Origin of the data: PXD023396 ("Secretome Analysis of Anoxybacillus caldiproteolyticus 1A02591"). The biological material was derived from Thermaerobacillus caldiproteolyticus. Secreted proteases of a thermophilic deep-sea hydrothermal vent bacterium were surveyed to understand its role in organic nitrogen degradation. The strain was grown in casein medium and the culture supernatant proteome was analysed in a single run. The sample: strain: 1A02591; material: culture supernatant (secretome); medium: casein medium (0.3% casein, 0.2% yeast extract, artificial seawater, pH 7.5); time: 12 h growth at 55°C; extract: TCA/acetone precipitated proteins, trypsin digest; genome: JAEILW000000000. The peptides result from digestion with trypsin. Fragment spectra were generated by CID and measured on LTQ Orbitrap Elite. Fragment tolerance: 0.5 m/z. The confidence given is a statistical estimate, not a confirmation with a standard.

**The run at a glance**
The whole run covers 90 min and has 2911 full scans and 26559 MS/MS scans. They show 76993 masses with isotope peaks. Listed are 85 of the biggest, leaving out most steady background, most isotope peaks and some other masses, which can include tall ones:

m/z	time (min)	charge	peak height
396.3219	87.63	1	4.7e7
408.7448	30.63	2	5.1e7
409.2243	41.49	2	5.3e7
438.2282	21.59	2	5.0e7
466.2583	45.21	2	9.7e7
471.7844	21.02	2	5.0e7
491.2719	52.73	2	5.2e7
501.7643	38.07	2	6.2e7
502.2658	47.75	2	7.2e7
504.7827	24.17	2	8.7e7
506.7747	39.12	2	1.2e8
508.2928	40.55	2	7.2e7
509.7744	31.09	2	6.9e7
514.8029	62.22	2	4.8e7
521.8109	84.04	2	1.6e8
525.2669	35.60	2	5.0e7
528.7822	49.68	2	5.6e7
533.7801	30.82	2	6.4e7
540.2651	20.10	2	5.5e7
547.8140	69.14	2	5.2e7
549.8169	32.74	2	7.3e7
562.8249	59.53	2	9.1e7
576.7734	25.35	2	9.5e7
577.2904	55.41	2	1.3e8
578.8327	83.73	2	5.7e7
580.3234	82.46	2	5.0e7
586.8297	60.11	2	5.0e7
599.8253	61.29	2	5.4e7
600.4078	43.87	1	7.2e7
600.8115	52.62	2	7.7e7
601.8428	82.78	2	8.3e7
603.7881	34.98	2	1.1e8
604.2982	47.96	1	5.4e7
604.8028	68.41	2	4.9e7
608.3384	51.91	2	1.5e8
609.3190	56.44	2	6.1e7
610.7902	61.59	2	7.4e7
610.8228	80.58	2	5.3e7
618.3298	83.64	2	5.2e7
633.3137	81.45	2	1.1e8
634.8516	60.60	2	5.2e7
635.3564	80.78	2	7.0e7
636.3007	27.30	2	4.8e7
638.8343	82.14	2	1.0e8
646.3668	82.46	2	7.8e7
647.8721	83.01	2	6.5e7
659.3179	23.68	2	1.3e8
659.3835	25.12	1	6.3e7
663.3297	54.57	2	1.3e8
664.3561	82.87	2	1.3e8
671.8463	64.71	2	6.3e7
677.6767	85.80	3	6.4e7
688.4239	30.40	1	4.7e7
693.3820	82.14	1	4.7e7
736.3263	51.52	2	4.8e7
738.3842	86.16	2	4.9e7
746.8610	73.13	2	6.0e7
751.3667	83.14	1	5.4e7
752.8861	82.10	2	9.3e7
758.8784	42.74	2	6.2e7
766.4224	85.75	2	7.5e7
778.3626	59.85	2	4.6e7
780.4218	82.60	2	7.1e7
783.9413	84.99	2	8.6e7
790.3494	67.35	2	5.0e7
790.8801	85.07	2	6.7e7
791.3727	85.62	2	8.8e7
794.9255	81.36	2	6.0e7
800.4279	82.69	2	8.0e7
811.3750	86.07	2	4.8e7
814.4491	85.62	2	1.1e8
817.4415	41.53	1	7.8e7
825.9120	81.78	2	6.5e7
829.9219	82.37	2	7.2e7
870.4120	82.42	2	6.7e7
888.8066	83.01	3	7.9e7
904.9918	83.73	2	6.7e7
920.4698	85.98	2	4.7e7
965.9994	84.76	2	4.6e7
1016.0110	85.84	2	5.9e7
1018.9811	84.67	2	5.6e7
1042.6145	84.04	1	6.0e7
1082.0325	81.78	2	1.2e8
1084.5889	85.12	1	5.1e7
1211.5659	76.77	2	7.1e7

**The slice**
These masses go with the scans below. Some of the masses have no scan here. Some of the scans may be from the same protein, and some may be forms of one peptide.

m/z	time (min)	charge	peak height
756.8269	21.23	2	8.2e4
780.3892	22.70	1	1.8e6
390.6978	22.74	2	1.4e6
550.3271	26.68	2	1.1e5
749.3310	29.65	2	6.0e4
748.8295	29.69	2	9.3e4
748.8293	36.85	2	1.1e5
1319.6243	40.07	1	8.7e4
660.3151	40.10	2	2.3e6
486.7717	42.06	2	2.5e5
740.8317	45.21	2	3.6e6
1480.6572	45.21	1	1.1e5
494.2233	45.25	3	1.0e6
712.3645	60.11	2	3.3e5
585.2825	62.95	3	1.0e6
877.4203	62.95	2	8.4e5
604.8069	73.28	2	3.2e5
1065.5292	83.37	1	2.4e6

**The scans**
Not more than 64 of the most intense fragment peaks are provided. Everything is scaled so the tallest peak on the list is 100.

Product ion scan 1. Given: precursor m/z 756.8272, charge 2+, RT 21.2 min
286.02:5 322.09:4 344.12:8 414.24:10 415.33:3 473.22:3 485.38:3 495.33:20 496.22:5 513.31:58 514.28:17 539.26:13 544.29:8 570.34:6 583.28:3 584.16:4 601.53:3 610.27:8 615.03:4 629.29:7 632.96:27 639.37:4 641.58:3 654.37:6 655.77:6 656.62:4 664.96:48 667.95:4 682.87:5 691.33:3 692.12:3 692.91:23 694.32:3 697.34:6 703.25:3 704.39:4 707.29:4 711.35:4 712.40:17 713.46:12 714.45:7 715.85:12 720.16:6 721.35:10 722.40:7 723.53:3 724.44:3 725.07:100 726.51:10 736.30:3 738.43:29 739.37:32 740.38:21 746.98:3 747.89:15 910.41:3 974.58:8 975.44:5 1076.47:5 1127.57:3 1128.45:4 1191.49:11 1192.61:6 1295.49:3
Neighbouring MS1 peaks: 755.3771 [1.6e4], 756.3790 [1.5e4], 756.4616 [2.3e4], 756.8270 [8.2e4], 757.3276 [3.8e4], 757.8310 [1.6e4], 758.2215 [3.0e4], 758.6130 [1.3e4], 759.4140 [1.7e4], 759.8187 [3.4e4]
Ion assignments: 664.96 (y11++), 712.40 (y12-H2O++), 747.89 (prec-H2O++), 539.26 (y5), 1191.49 (y10), 721.35 (y12++), 974.58 (b8), 1192.61 (y10 M+1), 654.37 (y6), 975.44 (b8 M+1), 1076.47 (y9), 584.16 (b5), 322.09 (b3), 1295.49 (b11)
Rank 1: ALHDM[+15.9949]M[+15.9949]QDGTYAK, very high, 99%
Protein: Cystine transport system substrate-binding protein (HNR31_001543, A0A7V9Z645, Thermaerobacillus caldiproteolyticus)

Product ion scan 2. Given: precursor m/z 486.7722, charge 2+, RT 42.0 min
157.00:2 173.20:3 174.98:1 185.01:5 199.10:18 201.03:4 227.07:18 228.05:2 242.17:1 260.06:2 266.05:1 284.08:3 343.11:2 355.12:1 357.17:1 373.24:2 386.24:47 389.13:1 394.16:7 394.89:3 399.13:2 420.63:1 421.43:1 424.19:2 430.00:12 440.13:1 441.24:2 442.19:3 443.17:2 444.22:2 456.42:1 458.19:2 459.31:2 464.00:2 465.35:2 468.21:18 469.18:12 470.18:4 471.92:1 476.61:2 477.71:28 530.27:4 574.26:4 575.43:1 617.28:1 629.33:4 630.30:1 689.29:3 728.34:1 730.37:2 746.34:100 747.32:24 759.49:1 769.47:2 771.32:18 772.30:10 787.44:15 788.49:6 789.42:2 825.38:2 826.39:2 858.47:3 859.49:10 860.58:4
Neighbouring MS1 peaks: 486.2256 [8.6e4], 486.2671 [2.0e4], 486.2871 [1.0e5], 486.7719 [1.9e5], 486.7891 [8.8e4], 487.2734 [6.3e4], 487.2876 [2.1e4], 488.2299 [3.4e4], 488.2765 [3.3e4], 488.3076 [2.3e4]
Ion assignments: 746.34 (y7), 477.71 (prec-H2O++), 747.32 (y7 M+1), 227.07 (b2), 199.10 (a2), 430.00 (y8++), 859.49 (y8), 574.26 (y5), 860.58 (y8 M+1), 284.08 (b3), 689.29 (y6), 399.13 (b4), 826.39 (b8), 575.43 (y5 M+1)
Rank 1: ILGN[+0.9840]GQIEK, very high, 99%
Protein: Large ribosomal subunit protein uL15 (rplO, A0A7W0C158, Thermaerobacillus caldiproteolyticus)

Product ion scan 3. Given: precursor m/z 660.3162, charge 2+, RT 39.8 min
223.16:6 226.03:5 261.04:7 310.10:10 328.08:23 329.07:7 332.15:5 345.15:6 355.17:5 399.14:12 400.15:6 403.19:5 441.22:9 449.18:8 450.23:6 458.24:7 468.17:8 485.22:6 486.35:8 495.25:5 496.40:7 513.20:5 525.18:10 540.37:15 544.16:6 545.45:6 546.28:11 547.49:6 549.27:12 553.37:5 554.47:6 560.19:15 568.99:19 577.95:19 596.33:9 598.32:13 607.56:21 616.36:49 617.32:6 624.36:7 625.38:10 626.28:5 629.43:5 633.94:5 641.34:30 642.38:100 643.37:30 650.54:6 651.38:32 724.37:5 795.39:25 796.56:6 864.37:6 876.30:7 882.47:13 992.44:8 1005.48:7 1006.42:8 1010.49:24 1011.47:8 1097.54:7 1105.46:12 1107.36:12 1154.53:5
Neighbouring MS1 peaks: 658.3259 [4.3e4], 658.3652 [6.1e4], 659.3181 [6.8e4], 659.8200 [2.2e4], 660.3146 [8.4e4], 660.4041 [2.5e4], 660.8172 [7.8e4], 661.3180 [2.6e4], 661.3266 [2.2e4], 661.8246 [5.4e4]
Ion assignments: 651.38 (prec-H2O++), 795.39 (b8), 1010.49 (b10), 577.95 (b12++), 882.47 (b9), 1107.36 (y11), 549.27 (b11++), 310.10 (y3), 525.18 (y5), 596.33 (y6), 1011.47 (b10 M+1), 992.44 (b10-H2O), 468.17 (y9++), 1097.54 (b11), 864.37 (b9-H2O), 223.16 (y2), 796.56 (b8 M+1), 724.37 (b7), 1154.53 (b12)
Rank 1: IVATHSDASQSGF, very high, 99%
Protein: Cystine transport system substrate-binding protein (HNR31_001543, A0A7V9Z645, Thermaerobacillus caldiproteolyticus)

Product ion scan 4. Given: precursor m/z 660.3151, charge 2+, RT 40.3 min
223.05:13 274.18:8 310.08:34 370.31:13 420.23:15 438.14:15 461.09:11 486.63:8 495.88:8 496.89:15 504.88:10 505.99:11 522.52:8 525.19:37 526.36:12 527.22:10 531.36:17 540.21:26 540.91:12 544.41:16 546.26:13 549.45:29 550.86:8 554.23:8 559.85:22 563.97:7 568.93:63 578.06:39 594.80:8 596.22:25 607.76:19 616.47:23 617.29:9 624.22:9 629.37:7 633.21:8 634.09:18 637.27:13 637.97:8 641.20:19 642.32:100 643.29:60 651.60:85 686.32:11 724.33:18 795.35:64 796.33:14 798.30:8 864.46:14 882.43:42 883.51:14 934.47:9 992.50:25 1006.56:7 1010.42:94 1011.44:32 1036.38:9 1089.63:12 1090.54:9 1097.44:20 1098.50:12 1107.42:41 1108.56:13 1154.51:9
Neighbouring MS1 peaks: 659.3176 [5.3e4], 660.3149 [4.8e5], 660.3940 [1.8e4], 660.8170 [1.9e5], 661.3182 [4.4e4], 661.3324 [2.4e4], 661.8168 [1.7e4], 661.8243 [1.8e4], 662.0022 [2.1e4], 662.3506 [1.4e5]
The same precursor as scan 3. The peaks in common include scan 3's b10, b11, b12, y2, y3, y5, y6 and y11.
Ion assignments: 1010.42 (b10), 651.60 (prec-H2O++), 795.35 (b8), 882.43 (b9), 1107.42 (y11), 525.19 (y5), 310.08 (y3), 1011.44 (b10 M+1), 992.50 (b10-H2O), 596.22 (y6), 1097.44 (b11), 724.33 (b7), 438.14 (y4), 796.33 (b8 M+1), 883.51 (b9 M+1), 864.46 (b9-H2O), 223.05 (y2), 1108.56 (y11 M+1), 1098.50 (b11 M+1), 526.36 (y5 M+1), 1154.51 (b12), 1036.38 (y10), 554.23 (y11++), 798.30 (y8)
Rank 1: IVATHSDASQSGF, very high, 99%
Protein: Cystine transport system substrate-binding protein (HNR31_001543, A0A7V9Z645, Thermaerobacillus caldiproteolyticus)

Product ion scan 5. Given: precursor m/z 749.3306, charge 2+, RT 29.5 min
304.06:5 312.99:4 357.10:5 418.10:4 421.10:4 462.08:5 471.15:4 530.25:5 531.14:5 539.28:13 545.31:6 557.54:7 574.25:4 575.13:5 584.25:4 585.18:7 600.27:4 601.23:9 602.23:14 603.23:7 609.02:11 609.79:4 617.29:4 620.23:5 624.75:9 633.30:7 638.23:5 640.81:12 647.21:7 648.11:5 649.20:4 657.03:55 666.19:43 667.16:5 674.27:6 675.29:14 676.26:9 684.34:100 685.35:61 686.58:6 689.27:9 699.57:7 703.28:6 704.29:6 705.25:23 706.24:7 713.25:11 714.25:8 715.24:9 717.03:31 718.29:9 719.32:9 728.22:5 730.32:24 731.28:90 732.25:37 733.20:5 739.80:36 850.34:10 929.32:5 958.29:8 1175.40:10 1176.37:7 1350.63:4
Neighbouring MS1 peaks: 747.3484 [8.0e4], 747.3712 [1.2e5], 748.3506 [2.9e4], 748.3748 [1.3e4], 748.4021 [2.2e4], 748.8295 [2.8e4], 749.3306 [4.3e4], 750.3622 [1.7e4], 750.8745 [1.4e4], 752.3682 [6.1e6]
Ion assignments: 657.03 (y11++), 739.80 (prec-H2O++), 539.28 (y5), 713.25 (y12++), 1175.40 (y10), 715.24 (b6), 958.29 (b8), 1176.37 (y10 M+1), 304.06 (b3-H2O), 929.32 (y8), 1350.63 (b12)
Rank 1: ALHDMM[+15.9949]QDGTYAK picked at isotope +1, low, 55%; else ALHDM[+15.9949]MQDGTYAK picked at isotope +1, low, 45%
Protein: Cystine transport system substrate-binding protein (HNR31_001543, A0A7V9Z645, Thermaerobacillus caldiproteolyticus)

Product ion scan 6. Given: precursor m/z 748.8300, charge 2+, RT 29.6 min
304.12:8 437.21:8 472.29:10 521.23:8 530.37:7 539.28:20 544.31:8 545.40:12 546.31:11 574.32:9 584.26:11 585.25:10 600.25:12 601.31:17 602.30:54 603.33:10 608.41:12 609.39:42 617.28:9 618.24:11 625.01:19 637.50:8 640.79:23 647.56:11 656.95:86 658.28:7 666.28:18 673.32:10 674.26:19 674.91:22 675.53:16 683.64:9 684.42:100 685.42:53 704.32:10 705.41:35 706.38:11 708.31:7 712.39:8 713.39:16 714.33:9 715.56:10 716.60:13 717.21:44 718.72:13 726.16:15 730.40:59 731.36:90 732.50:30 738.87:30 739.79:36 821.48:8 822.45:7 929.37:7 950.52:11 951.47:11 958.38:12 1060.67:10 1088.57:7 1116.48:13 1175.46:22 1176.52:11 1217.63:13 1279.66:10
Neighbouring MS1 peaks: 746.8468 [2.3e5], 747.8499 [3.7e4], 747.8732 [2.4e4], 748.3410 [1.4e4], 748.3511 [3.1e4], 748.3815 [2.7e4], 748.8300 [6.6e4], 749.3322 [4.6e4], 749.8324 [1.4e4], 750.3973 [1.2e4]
Compared with scan 1, the neutral mass is about 15.99 Da lighter. Recurring here: that scan's y5. Shifted by that mass, divided by the ion's charge: scan 1's b8 to 958.38, b11 to 1279.66, y9 to 1060.67, y10 to 1175.46, y11++ to 656.95.
Ion assignments: 656.95 (y11++), 739.79 (prec-H2O++), 1175.46 (y10), 539.28 (y5), 713.39 (y12++), 1116.48 (b10), 958.38 (b8), 1176.52 (y10 M+1), 1279.66 (b11), 1060.67 (y9), 521.23 (y5-H2O), 437.21 (b4), 304.12 (b3-H2O), 1088.57 (a10), 929.37 (y8)
Rank 1: ALHDMM[+15.9949]QDGTYAK, moderate, 70%; else ALHDM[+15.9949]MQDGTYAK, very low, 30%
Protein: Cystine transport system substrate-binding protein (HNR31_001543, A0A7V9Z645, Thermaerobacillus caldiproteolyticus)

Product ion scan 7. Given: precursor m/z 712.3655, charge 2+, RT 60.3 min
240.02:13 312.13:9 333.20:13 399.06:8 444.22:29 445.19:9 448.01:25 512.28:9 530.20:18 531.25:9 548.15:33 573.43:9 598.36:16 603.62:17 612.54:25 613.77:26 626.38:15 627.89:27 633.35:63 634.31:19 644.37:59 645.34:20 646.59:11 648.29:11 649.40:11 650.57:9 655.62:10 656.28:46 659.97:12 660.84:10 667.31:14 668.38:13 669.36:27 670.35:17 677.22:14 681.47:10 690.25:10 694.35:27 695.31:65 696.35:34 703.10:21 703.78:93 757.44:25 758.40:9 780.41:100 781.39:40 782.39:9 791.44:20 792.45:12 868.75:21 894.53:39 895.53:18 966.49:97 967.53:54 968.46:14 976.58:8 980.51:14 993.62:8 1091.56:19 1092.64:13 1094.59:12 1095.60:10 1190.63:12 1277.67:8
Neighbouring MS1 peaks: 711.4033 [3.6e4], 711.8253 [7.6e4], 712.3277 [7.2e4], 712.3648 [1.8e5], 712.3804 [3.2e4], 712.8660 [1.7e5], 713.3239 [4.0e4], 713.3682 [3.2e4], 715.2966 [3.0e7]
Ion assignments: 780.41 (y7), 966.49 (y8), 703.78 (prec-H2O++), 633.35 (y6), 644.37 (b5), 967.53 (y8 M+1), 656.28 (y11++), 781.39 (y7 M+1), 548.15 (y9++), 612.54 (y10++), 645.34 (b5 M+1), 791.44 (b6), 634.31 (y6 M+1), 1091.56 (b9), 626.38 (b5-H2O), 1092.64 (b9 M+1), 333.20 (y3), 1190.63 (b10), 1094.59 (y9), 792.45 (b6 M+1), 1095.60 (y9 M+1), 312.13 (b3-H2O), 1277.67 (b11), 976.58 (b8)
Rank 1: ISEKWFGQDVSK, very high, 99%
Protein: Cystine transport system substrate-binding protein (HNR31_001543, A0A7V9Z645, Thermaerobacillus caldiproteolyticus)

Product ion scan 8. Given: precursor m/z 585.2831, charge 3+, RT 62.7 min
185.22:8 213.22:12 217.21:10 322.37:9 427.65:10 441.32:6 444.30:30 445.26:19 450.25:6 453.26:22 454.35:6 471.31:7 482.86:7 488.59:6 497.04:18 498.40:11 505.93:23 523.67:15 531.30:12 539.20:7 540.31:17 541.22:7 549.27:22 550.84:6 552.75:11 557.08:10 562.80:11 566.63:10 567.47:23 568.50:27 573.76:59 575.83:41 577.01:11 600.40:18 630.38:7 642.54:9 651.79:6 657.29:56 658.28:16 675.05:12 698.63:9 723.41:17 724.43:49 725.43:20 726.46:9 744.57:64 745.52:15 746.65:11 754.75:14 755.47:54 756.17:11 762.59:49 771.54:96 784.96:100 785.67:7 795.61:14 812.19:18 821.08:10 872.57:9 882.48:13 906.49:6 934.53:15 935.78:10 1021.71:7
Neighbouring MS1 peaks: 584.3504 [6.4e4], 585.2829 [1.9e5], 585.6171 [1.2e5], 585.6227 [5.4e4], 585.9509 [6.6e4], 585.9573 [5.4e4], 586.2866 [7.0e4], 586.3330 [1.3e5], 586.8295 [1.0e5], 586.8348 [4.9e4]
Relative to scan 3, the neutral mass is about 434.21 Da heavier. The peaks in common include that scan's b7, b9 and b11++. Shifted by that mass: scan 3's y2 to 657.29 (y5 here), y3 to 744.57 (y6 here).
Ion assignments: 771.54 (y14++), 744.57 (y6), 657.29 (y5), 762.59 (y14-H2O++), 724.43 (b7), 505.93 (b10++), 453.26 (y3), 549.27 (b11++), 725.43 (b7 M+1), 497.04 (b10-H2O++), 600.40 (y4), 540.31 (b11-H2O++), 658.28 (y5 M+1), 745.52 (y6 M+1), 882.48 (b9), 213.22 (b2), 821.08 (y15++), 872.57 (y7), 322.37 (y2), 642.54 (b13-H2O++), 185.22 (a2), 471.31 (y8-H2O++), 454.35 (y3 M+1)
Rank 1: IVATHSDASQSGFMFR, very high, 99%
Protein: Cystine transport system substrate-binding protein (HNR31_001543, A0A7V9Z645, Thermaerobacillus caldiproteolyticus)

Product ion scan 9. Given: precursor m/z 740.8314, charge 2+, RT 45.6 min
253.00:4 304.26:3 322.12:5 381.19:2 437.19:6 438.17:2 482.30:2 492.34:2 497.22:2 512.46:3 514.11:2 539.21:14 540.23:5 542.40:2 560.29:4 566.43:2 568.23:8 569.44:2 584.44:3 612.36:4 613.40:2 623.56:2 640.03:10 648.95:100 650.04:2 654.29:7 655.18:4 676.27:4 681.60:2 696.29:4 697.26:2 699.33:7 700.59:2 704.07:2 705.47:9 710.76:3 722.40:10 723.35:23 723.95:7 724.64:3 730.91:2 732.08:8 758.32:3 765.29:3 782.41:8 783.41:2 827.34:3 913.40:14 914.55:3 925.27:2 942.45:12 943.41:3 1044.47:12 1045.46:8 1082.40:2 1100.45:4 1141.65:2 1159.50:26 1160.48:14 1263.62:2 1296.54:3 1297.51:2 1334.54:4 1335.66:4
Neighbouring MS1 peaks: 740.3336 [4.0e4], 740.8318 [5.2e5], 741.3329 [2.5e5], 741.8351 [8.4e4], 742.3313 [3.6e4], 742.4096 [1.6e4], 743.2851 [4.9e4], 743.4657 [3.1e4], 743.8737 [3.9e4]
Relative to scan 1, the neutral mass is about 31.99 Da lighter. Shared peaks include scan 1's b3, y5 and y6. Shifted by that mass, divided by the ion's charge: scan 1's b8 to 942.45, y9 to 1044.47, y10 to 1159.50, y11++ to 648.95, y12++ to 705.47.
Ion assignments: 648.95 (y11++), 1159.50 (y10), 1160.48 (y10 M+1), 539.21 (y5), 913.40 (y8), 942.45 (b8), 1044.47 (y9), 640.03 (y11-H2O++), 705.47 (y12++), 1045.46 (y9 M+1), 732.08 (prec-H2O++), 782.41 (y7), 568.23 (b5), 699.33 (b6), 654.29 (y6), 437.19 (b4), 322.12 (b3), 1335.66 (b12 M+1), 1334.54 (b12), 1100.45 (b10), 1296.54 (y11), 304.26 (b3-H2O), 943.41 (b8 M+1), 827.34 (b7), 914.55 (y8 M+1), 765.29 (y7-NH3), 381.19 (y3), 783.41 (y7 M+1), 1297.51 (y11 M+1), 482.30 (y4), 1082.40 (b10-H2O), 438.17 (b4 M+1)
Rank 1: ALHDMMQDGTYAK, very high, 99%
Protein: Cystine transport system substrate-binding protein (HNR31_001543, A0A7V9Z645, Thermaerobacillus caldiproteolyticus)

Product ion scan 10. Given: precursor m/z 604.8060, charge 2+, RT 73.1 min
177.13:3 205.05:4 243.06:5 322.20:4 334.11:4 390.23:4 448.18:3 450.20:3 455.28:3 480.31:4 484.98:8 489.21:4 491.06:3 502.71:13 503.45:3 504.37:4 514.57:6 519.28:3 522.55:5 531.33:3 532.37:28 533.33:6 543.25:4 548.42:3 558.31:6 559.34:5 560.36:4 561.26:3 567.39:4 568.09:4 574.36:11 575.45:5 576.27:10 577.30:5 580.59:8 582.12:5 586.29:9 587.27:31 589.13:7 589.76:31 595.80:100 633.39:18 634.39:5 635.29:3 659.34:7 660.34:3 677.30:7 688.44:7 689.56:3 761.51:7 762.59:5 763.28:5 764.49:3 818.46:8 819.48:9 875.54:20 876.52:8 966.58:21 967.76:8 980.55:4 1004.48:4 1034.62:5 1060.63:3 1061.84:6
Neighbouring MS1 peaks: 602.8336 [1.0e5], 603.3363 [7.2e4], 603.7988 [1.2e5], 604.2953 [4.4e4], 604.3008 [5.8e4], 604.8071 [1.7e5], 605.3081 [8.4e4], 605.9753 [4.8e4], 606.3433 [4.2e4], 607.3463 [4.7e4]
Ion assignments: 595.80 (prec-H2O++), 532.37 (y4), 875.54 (y8), 633.39 (y5), 502.71 (y9++), 576.27 (b6), 818.46 (y7), 876.52 (y8 M+1), 677.30 (b7), 659.34 (b7-H2O), 761.51 (y6), 533.33 (y4 M+1), 558.31 (b6-H2O), 634.39 (y5 M+1), 1034.62 (b10), 577.30 (b6 M+1), 334.11 (b3), 1004.48 (y9), 205.05 (b2), 322.20 (y2), 448.18 (b5), 177.13 (a2)
Rank 1: GFEGGQTPLFR, very high, 99%
Protein: Large ribosomal subunit protein uL15 (rplO, A0A7W0C158, Thermaerobacillus caldiproteolyticus)

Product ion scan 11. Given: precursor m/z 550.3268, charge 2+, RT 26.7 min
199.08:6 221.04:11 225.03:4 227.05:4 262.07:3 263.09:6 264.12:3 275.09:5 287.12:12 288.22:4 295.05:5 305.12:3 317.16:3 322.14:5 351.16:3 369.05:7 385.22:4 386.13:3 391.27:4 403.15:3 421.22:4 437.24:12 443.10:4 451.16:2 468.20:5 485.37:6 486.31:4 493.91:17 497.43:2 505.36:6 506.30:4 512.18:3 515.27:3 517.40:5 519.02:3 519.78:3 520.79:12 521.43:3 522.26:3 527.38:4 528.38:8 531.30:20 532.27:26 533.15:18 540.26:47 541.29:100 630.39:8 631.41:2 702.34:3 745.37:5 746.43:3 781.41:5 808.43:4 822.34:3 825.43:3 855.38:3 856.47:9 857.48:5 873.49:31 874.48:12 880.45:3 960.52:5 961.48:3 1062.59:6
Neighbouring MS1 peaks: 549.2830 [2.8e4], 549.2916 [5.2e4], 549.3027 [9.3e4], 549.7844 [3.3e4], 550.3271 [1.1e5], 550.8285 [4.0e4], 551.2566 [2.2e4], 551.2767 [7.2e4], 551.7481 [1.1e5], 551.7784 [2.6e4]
Relative to scan 2, the neutral mass is about 127.11 Da heavier. Recurring here: that scan's b2. Shifted by that mass, divided by the ion's charge: that scan's y7 to 873.49 (y8 here), y8++ to 493.91 (y9++ here).
Ion assignments: 541.29 (prec-H2O++), 873.49 (y8), 493.91 (y9++), 874.48 (y8 M+1), 437.24 (b5-H2O or y8++), 856.47 (y8-NH3), 199.08 (a2), 517.40 (y4), 275.09 (y2), 857.48 (y8-NH3 M+1), 808.43 (b8-NH3), 227.05 (b2), 702.34 (y6), 855.38 (y8-H2O), 825.43 (b8)
Rank 1: ILGNGQIEKK, moderate, 70%
Protein: Large ribosomal subunit protein uL15 (rplO, A0A7W0C158, Thermaerobacillus caldiproteolyticus), if the peptide is right

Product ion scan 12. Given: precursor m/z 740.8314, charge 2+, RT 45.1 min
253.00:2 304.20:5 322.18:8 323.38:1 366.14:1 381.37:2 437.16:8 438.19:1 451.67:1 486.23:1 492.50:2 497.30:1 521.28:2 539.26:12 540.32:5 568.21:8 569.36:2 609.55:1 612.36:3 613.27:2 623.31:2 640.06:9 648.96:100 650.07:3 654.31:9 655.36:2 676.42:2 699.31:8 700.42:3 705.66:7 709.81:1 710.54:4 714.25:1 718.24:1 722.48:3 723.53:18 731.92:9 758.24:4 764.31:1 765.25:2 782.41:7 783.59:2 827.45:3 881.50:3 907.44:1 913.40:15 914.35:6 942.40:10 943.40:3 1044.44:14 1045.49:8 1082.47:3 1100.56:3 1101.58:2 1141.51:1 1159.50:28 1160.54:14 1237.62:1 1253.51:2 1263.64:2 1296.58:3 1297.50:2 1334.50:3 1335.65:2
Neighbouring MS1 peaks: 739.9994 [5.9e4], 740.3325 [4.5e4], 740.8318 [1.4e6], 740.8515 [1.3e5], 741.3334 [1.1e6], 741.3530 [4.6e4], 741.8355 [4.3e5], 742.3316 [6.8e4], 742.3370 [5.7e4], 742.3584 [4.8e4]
The same precursor as scan 9. Recurring here: that scan's y5, y6, y7, y8, y9, y10, y11 and y11++.
Ion assignments: 648.96 (y11++), 1159.50 (y10), 913.40 (y8), 1044.44 (y9), 1160.54 (y10 M+1), 539.26 (y5), 942.40 (b8), 731.92 (prec-H2O++), 654.31 (y6), 1045.49 (y9 M+1), 699.31 (b6), 322.18 (b3), 568.21 (b5), 437.16 (b4), 782.41 (y7), 304.20 (b3-H2O), 827.45 (b7), 1082.47 (b10-H2O), 700.42 (b6 M+1), 1334.50 (b12), 943.40 (b8 M+1), 1296.58 (y11), 1100.56 (b10), 569.36 (b5 M+1), 1335.65 (b12 M+1), 381.37 (y3), 765.25 (y7-NH3), 655.36 (y6 M+1), 1263.64 (b11), 1101.58 (b10 M+1), 1297.50 (y11 M+1), 783.59 (y7 M+1), 438.19 (b4 M+1), 1141.51 (y10-H2O), 764.31 (y7-H2O)
Rank 1: ALHDMMQDGTYAK, very high, 99%
Protein: Cystine transport system substrate-binding protein (HNR31_001543, A0A7V9Z645, Thermaerobacillus caldiproteolyticus)

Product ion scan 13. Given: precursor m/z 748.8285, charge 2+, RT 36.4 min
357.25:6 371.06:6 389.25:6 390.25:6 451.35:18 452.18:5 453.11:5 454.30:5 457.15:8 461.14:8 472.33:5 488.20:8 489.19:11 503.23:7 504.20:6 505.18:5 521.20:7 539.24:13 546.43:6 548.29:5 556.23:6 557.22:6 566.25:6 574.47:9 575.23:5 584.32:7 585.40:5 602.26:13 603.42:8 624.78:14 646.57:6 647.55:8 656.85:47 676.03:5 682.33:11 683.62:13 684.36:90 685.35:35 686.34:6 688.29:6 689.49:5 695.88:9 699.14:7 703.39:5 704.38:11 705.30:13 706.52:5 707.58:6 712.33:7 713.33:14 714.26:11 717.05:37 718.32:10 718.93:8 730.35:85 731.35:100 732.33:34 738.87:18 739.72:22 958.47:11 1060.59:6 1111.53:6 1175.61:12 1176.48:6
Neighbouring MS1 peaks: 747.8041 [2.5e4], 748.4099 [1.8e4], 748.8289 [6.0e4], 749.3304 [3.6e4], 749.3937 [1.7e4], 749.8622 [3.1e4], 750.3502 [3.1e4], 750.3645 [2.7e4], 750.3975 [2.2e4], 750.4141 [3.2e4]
Against scan 1, the neutral mass is about 16.00 Da lighter. Recurring here: scan 1's b5 and y5. Moved by the same mass, divided by the ion's charge: that scan's b8 to 958.47, y9 to 1060.59, y10 to 1175.61, y11++ to 656.85, y12++ to 713.33.
Ion assignments: 656.85 (y11++), 739.72 (prec-H2O++), 713.33 (y12++), 539.24 (y5), 1175.61 (y10), 704.38 (y12-H2O++), 958.47 (b8), 584.32 (b5), 1176.48 (y10 M+1), 566.25 (b5-H2O), 1060.59 (y9), 556.23 (a5)
Rank 1: ALHDM[+15.9949]MQDGTYAK, moderate, 80%; else ALHDMM[+15.9949]QDGTYAK, very low, 10%
Protein: Cystine transport system substrate-binding protein (HNR31_001543, A0A7V9Z645, Thermaerobacillus caldiproteolyticus)

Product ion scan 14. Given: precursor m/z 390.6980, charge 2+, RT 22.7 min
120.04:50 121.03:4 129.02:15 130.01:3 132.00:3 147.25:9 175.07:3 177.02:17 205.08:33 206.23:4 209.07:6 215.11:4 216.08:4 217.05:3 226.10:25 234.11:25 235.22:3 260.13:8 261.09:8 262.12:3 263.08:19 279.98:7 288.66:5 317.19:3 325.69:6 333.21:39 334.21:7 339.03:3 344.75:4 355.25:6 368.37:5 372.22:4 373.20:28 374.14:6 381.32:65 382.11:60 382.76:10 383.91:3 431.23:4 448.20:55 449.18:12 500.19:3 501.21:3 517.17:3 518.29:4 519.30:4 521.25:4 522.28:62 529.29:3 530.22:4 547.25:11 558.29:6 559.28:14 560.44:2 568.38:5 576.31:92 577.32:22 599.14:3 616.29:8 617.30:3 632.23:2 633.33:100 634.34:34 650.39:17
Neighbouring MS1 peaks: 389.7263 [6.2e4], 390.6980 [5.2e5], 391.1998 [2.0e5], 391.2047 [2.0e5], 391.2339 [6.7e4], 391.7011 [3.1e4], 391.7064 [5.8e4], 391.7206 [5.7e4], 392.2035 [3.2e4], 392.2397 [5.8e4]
Ion assignments: 633.33 (y6), 576.31 (y5), 448.20 (y4 or b4), 333.21 (y3 or b3), 205.08 (b2), 234.11 (y2), 577.32 (y5 M+1), 177.02 (a2), 129.02 (y1-H2O), 559.28 (y5-NH3), 547.25 (b5), 147.25 (y1), 558.29 (y5-H2O), 519.30 (a5), 530.22 (b5-NH3), 529.29 (b5-H2O), 560.44 (y5-NH3 M+1)
Rank 1: FGQDVSK, very high, 99%
Protein: Cystine transport system substrate-binding protein (HNR31_001543, A0A7V9Z645, Thermaerobacillus caldiproteolyticus)

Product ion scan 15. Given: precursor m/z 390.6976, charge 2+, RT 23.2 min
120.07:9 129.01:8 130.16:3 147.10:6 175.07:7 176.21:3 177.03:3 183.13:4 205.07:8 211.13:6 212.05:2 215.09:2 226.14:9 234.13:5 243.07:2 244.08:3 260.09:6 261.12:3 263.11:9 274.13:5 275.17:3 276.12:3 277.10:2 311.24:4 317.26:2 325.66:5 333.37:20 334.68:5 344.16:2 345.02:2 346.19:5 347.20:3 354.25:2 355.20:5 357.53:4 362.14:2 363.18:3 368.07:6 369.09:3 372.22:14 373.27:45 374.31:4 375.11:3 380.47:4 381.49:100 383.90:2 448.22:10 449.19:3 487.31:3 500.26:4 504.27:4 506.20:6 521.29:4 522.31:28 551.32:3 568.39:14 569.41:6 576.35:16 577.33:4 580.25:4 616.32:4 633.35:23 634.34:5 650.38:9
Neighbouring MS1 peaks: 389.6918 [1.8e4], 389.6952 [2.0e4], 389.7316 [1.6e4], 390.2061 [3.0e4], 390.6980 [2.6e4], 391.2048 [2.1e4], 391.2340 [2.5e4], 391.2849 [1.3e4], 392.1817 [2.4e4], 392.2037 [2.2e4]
Same precursor as scan 14. Recurring here: that scan's b2, y1, y2, y5 and y6.
Ion assignments: 381.49 (prec-H2O++), 633.35 (y6), 333.37 (y3 or b3), 576.35 (y5), 448.22 (b4 or y4), 205.07 (b2), 147.10 (y1), 234.13 (y2), 577.33 (y5 M+1)
Rank 1: FGQDVSK, very high, 99%
Protein: Cystine transport system substrate-binding protein (HNR31_001543, A0A7V9Z645, Thermaerobacillus caldiproteolyticus)

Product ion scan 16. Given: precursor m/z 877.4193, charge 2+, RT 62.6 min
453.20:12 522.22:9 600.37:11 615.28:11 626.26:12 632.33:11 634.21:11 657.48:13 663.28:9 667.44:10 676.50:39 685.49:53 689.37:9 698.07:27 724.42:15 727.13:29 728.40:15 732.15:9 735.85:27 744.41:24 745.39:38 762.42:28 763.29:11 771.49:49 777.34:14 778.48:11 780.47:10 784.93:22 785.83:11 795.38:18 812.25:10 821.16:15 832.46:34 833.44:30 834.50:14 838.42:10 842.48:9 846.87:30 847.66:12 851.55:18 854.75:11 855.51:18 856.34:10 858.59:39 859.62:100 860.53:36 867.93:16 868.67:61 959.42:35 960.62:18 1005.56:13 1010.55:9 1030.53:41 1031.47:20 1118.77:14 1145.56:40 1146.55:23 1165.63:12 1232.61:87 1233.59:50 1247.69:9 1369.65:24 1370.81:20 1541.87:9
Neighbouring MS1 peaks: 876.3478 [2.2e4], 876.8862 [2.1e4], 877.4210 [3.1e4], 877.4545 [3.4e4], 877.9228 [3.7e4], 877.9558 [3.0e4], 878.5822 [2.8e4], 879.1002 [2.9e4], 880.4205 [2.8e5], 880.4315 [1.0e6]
The same neutral mass as scan 8, in a different charge state and at about the same time. The peaks in common include scan 8's b7, y3, y4, y5, y6, y14++ and y15++.
Ion assignments: 1232.61 (y11), 868.67 (prec-H2O++), 685.49 (y12++), 1233.59 (y11 M+1), 771.49 (y14++), 1030.53 (y9), 1145.56 (y10), 676.50 (y12-H2O++), 959.42 (y8), 735.85 (y13++), 744.41 (y6), 1369.65 (y12), 1146.55 (y10 M+1), 1031.47 (y9 M+1), 1370.81 (y12 M+1), 795.38 (b8), 724.42 (b7), 821.16 (y15++), 777.34 (b8-H2O), 657.48 (y5), 453.20 (y3), 600.37 (y4), 1541.87 (y14), 522.22 (b5), 1010.55 (b10)
Rank 1: IVATHSDASQSGFMFR, very high, 99%
Protein: Cystine transport system substrate-binding protein (HNR31_001543, A0A7V9Z645, Thermaerobacillus caldiproteolyticus)

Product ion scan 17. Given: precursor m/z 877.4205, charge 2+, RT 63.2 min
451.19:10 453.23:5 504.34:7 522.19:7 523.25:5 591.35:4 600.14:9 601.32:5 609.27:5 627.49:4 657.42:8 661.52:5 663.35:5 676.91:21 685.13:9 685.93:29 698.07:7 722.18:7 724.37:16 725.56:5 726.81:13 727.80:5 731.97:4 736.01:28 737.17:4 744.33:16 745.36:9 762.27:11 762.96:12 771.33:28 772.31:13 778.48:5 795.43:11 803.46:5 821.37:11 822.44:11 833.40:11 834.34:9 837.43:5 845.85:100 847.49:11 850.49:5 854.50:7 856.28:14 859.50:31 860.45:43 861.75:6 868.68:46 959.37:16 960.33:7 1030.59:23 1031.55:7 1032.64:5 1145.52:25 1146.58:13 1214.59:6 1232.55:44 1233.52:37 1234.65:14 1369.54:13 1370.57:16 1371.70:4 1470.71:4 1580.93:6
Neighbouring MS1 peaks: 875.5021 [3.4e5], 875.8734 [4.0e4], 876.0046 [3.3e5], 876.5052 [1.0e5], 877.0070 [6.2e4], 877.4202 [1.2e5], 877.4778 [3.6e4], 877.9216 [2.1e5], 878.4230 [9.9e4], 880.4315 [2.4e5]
The same neutral mass as scan 8, in a different charge state. Shared peaks include scan 8's b7, y3, y5, y6, y14++ and y15++.
Ion assignments: 868.68 (prec-H2O++), 1232.55 (y11), 1233.52 (y11 M+1), 771.33 (y14++), 736.01 (y13++), 1145.52 (y10), 1030.59 (y9), 959.37 (y8), 724.37 (b7), 744.33 (y6), 1369.54 (y12), 726.81 (y13-H2O++), 1146.58 (y10 M+1), 821.37 (y15++), 795.43 (b8), 745.36 (y6 M+1), 657.42 (y5), 504.34 (b5-H2O), 960.33 (y8 M+1), 1031.55 (y9 M+1), 522.19 (b5), 1214.59 (y11-H2O), 609.27 (b6), 453.23 (y3), 725.56 (b7 M+1), 591.35 (b6-H2O), 1470.71 (y13)
Rank 1: IVATHSDASQSGFMFR, very high, 99%
Protein: Cystine transport system substrate-binding protein (HNR31_001543, A0A7V9Z645, Thermaerobacillus caldiproteolyticus)

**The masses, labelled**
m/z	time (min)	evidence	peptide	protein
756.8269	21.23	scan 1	ALHDM[+15.9949]M[+15.9949]QDGTYAK	Cystine transport system substrate-binding protein (A0A7V9Z645)
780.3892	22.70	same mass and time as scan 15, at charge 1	FGQDVSK	Cystine transport system substrate-binding protein (A0A7V9Z645)
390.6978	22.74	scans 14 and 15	FGQDVSK	Cystine transport system substrate-binding protein (A0A7V9Z645)
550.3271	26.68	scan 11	ILGNGQIEKK (uncertain)	rplO, if the peptide is right
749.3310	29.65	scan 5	ALHDMM[+15.9949]QDGTYAK picked at isotope +1 (site uncertain)	Cystine transport system substrate-binding protein (A0A7V9Z645)
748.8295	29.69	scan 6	ALHDMM[+15.9949]QDGTYAK (site uncertain)	Cystine transport system substrate-binding protein (A0A7V9Z645)
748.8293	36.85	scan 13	ALHDM[+15.9949]MQDGTYAK (site uncertain)	Cystine transport system substrate-binding protein (A0A7V9Z645)
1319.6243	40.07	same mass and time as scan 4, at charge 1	IVATHSDASQSGF	Cystine transport system substrate-binding protein (A0A7V9Z645)
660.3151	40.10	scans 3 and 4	IVATHSDASQSGF	Cystine transport system substrate-binding protein (A0A7V9Z645)
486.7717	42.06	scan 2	ILGN[+0.9840]GQIEK	rplO
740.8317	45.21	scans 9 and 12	ALHDMMQDGTYAK	Cystine transport system substrate-binding protein (A0A7V9Z645)
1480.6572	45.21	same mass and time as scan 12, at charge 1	ALHDMMQDGTYAK	Cystine transport system substrate-binding protein (A0A7V9Z645)
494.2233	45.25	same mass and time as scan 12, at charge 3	ALHDMMQDGTYAK	Cystine transport system substrate-binding protein (A0A7V9Z645)
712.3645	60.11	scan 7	ISEKWFGQDVSK	Cystine transport system substrate-binding protein (A0A7V9Z645)
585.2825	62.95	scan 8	IVATHSDASQSGFMFR	Cystine transport system substrate-binding protein (A0A7V9Z645)
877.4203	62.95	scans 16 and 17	IVATHSDASQSGFMFR	Cystine transport system substrate-binding protein (A0A7V9Z645)
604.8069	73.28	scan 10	GFEGGQTPLFR	rplO
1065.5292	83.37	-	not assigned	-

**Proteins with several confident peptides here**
- Scans 1, 3, 4, 5, 6, 7, 8, 9, 12, 13, 14, 15, 16 and 17: 5 peptides of Cystine transport system substrate-binding protein (HNR31_001543, A0A7V9Z645, Thermaerobacillus caldiproteolyticus). These scans cover residues 218-233 and 246-270 of its 270 residues.
- Scans 2 and 10: 2 peptides of Large ribosomal subunit protein uL15 (rplO, A0A7W0C158, Thermaerobacillus caldiproteolyticus). These scans cover residues 49-59 and 111-119 of its 146 residues. Scan 11 may belong here too.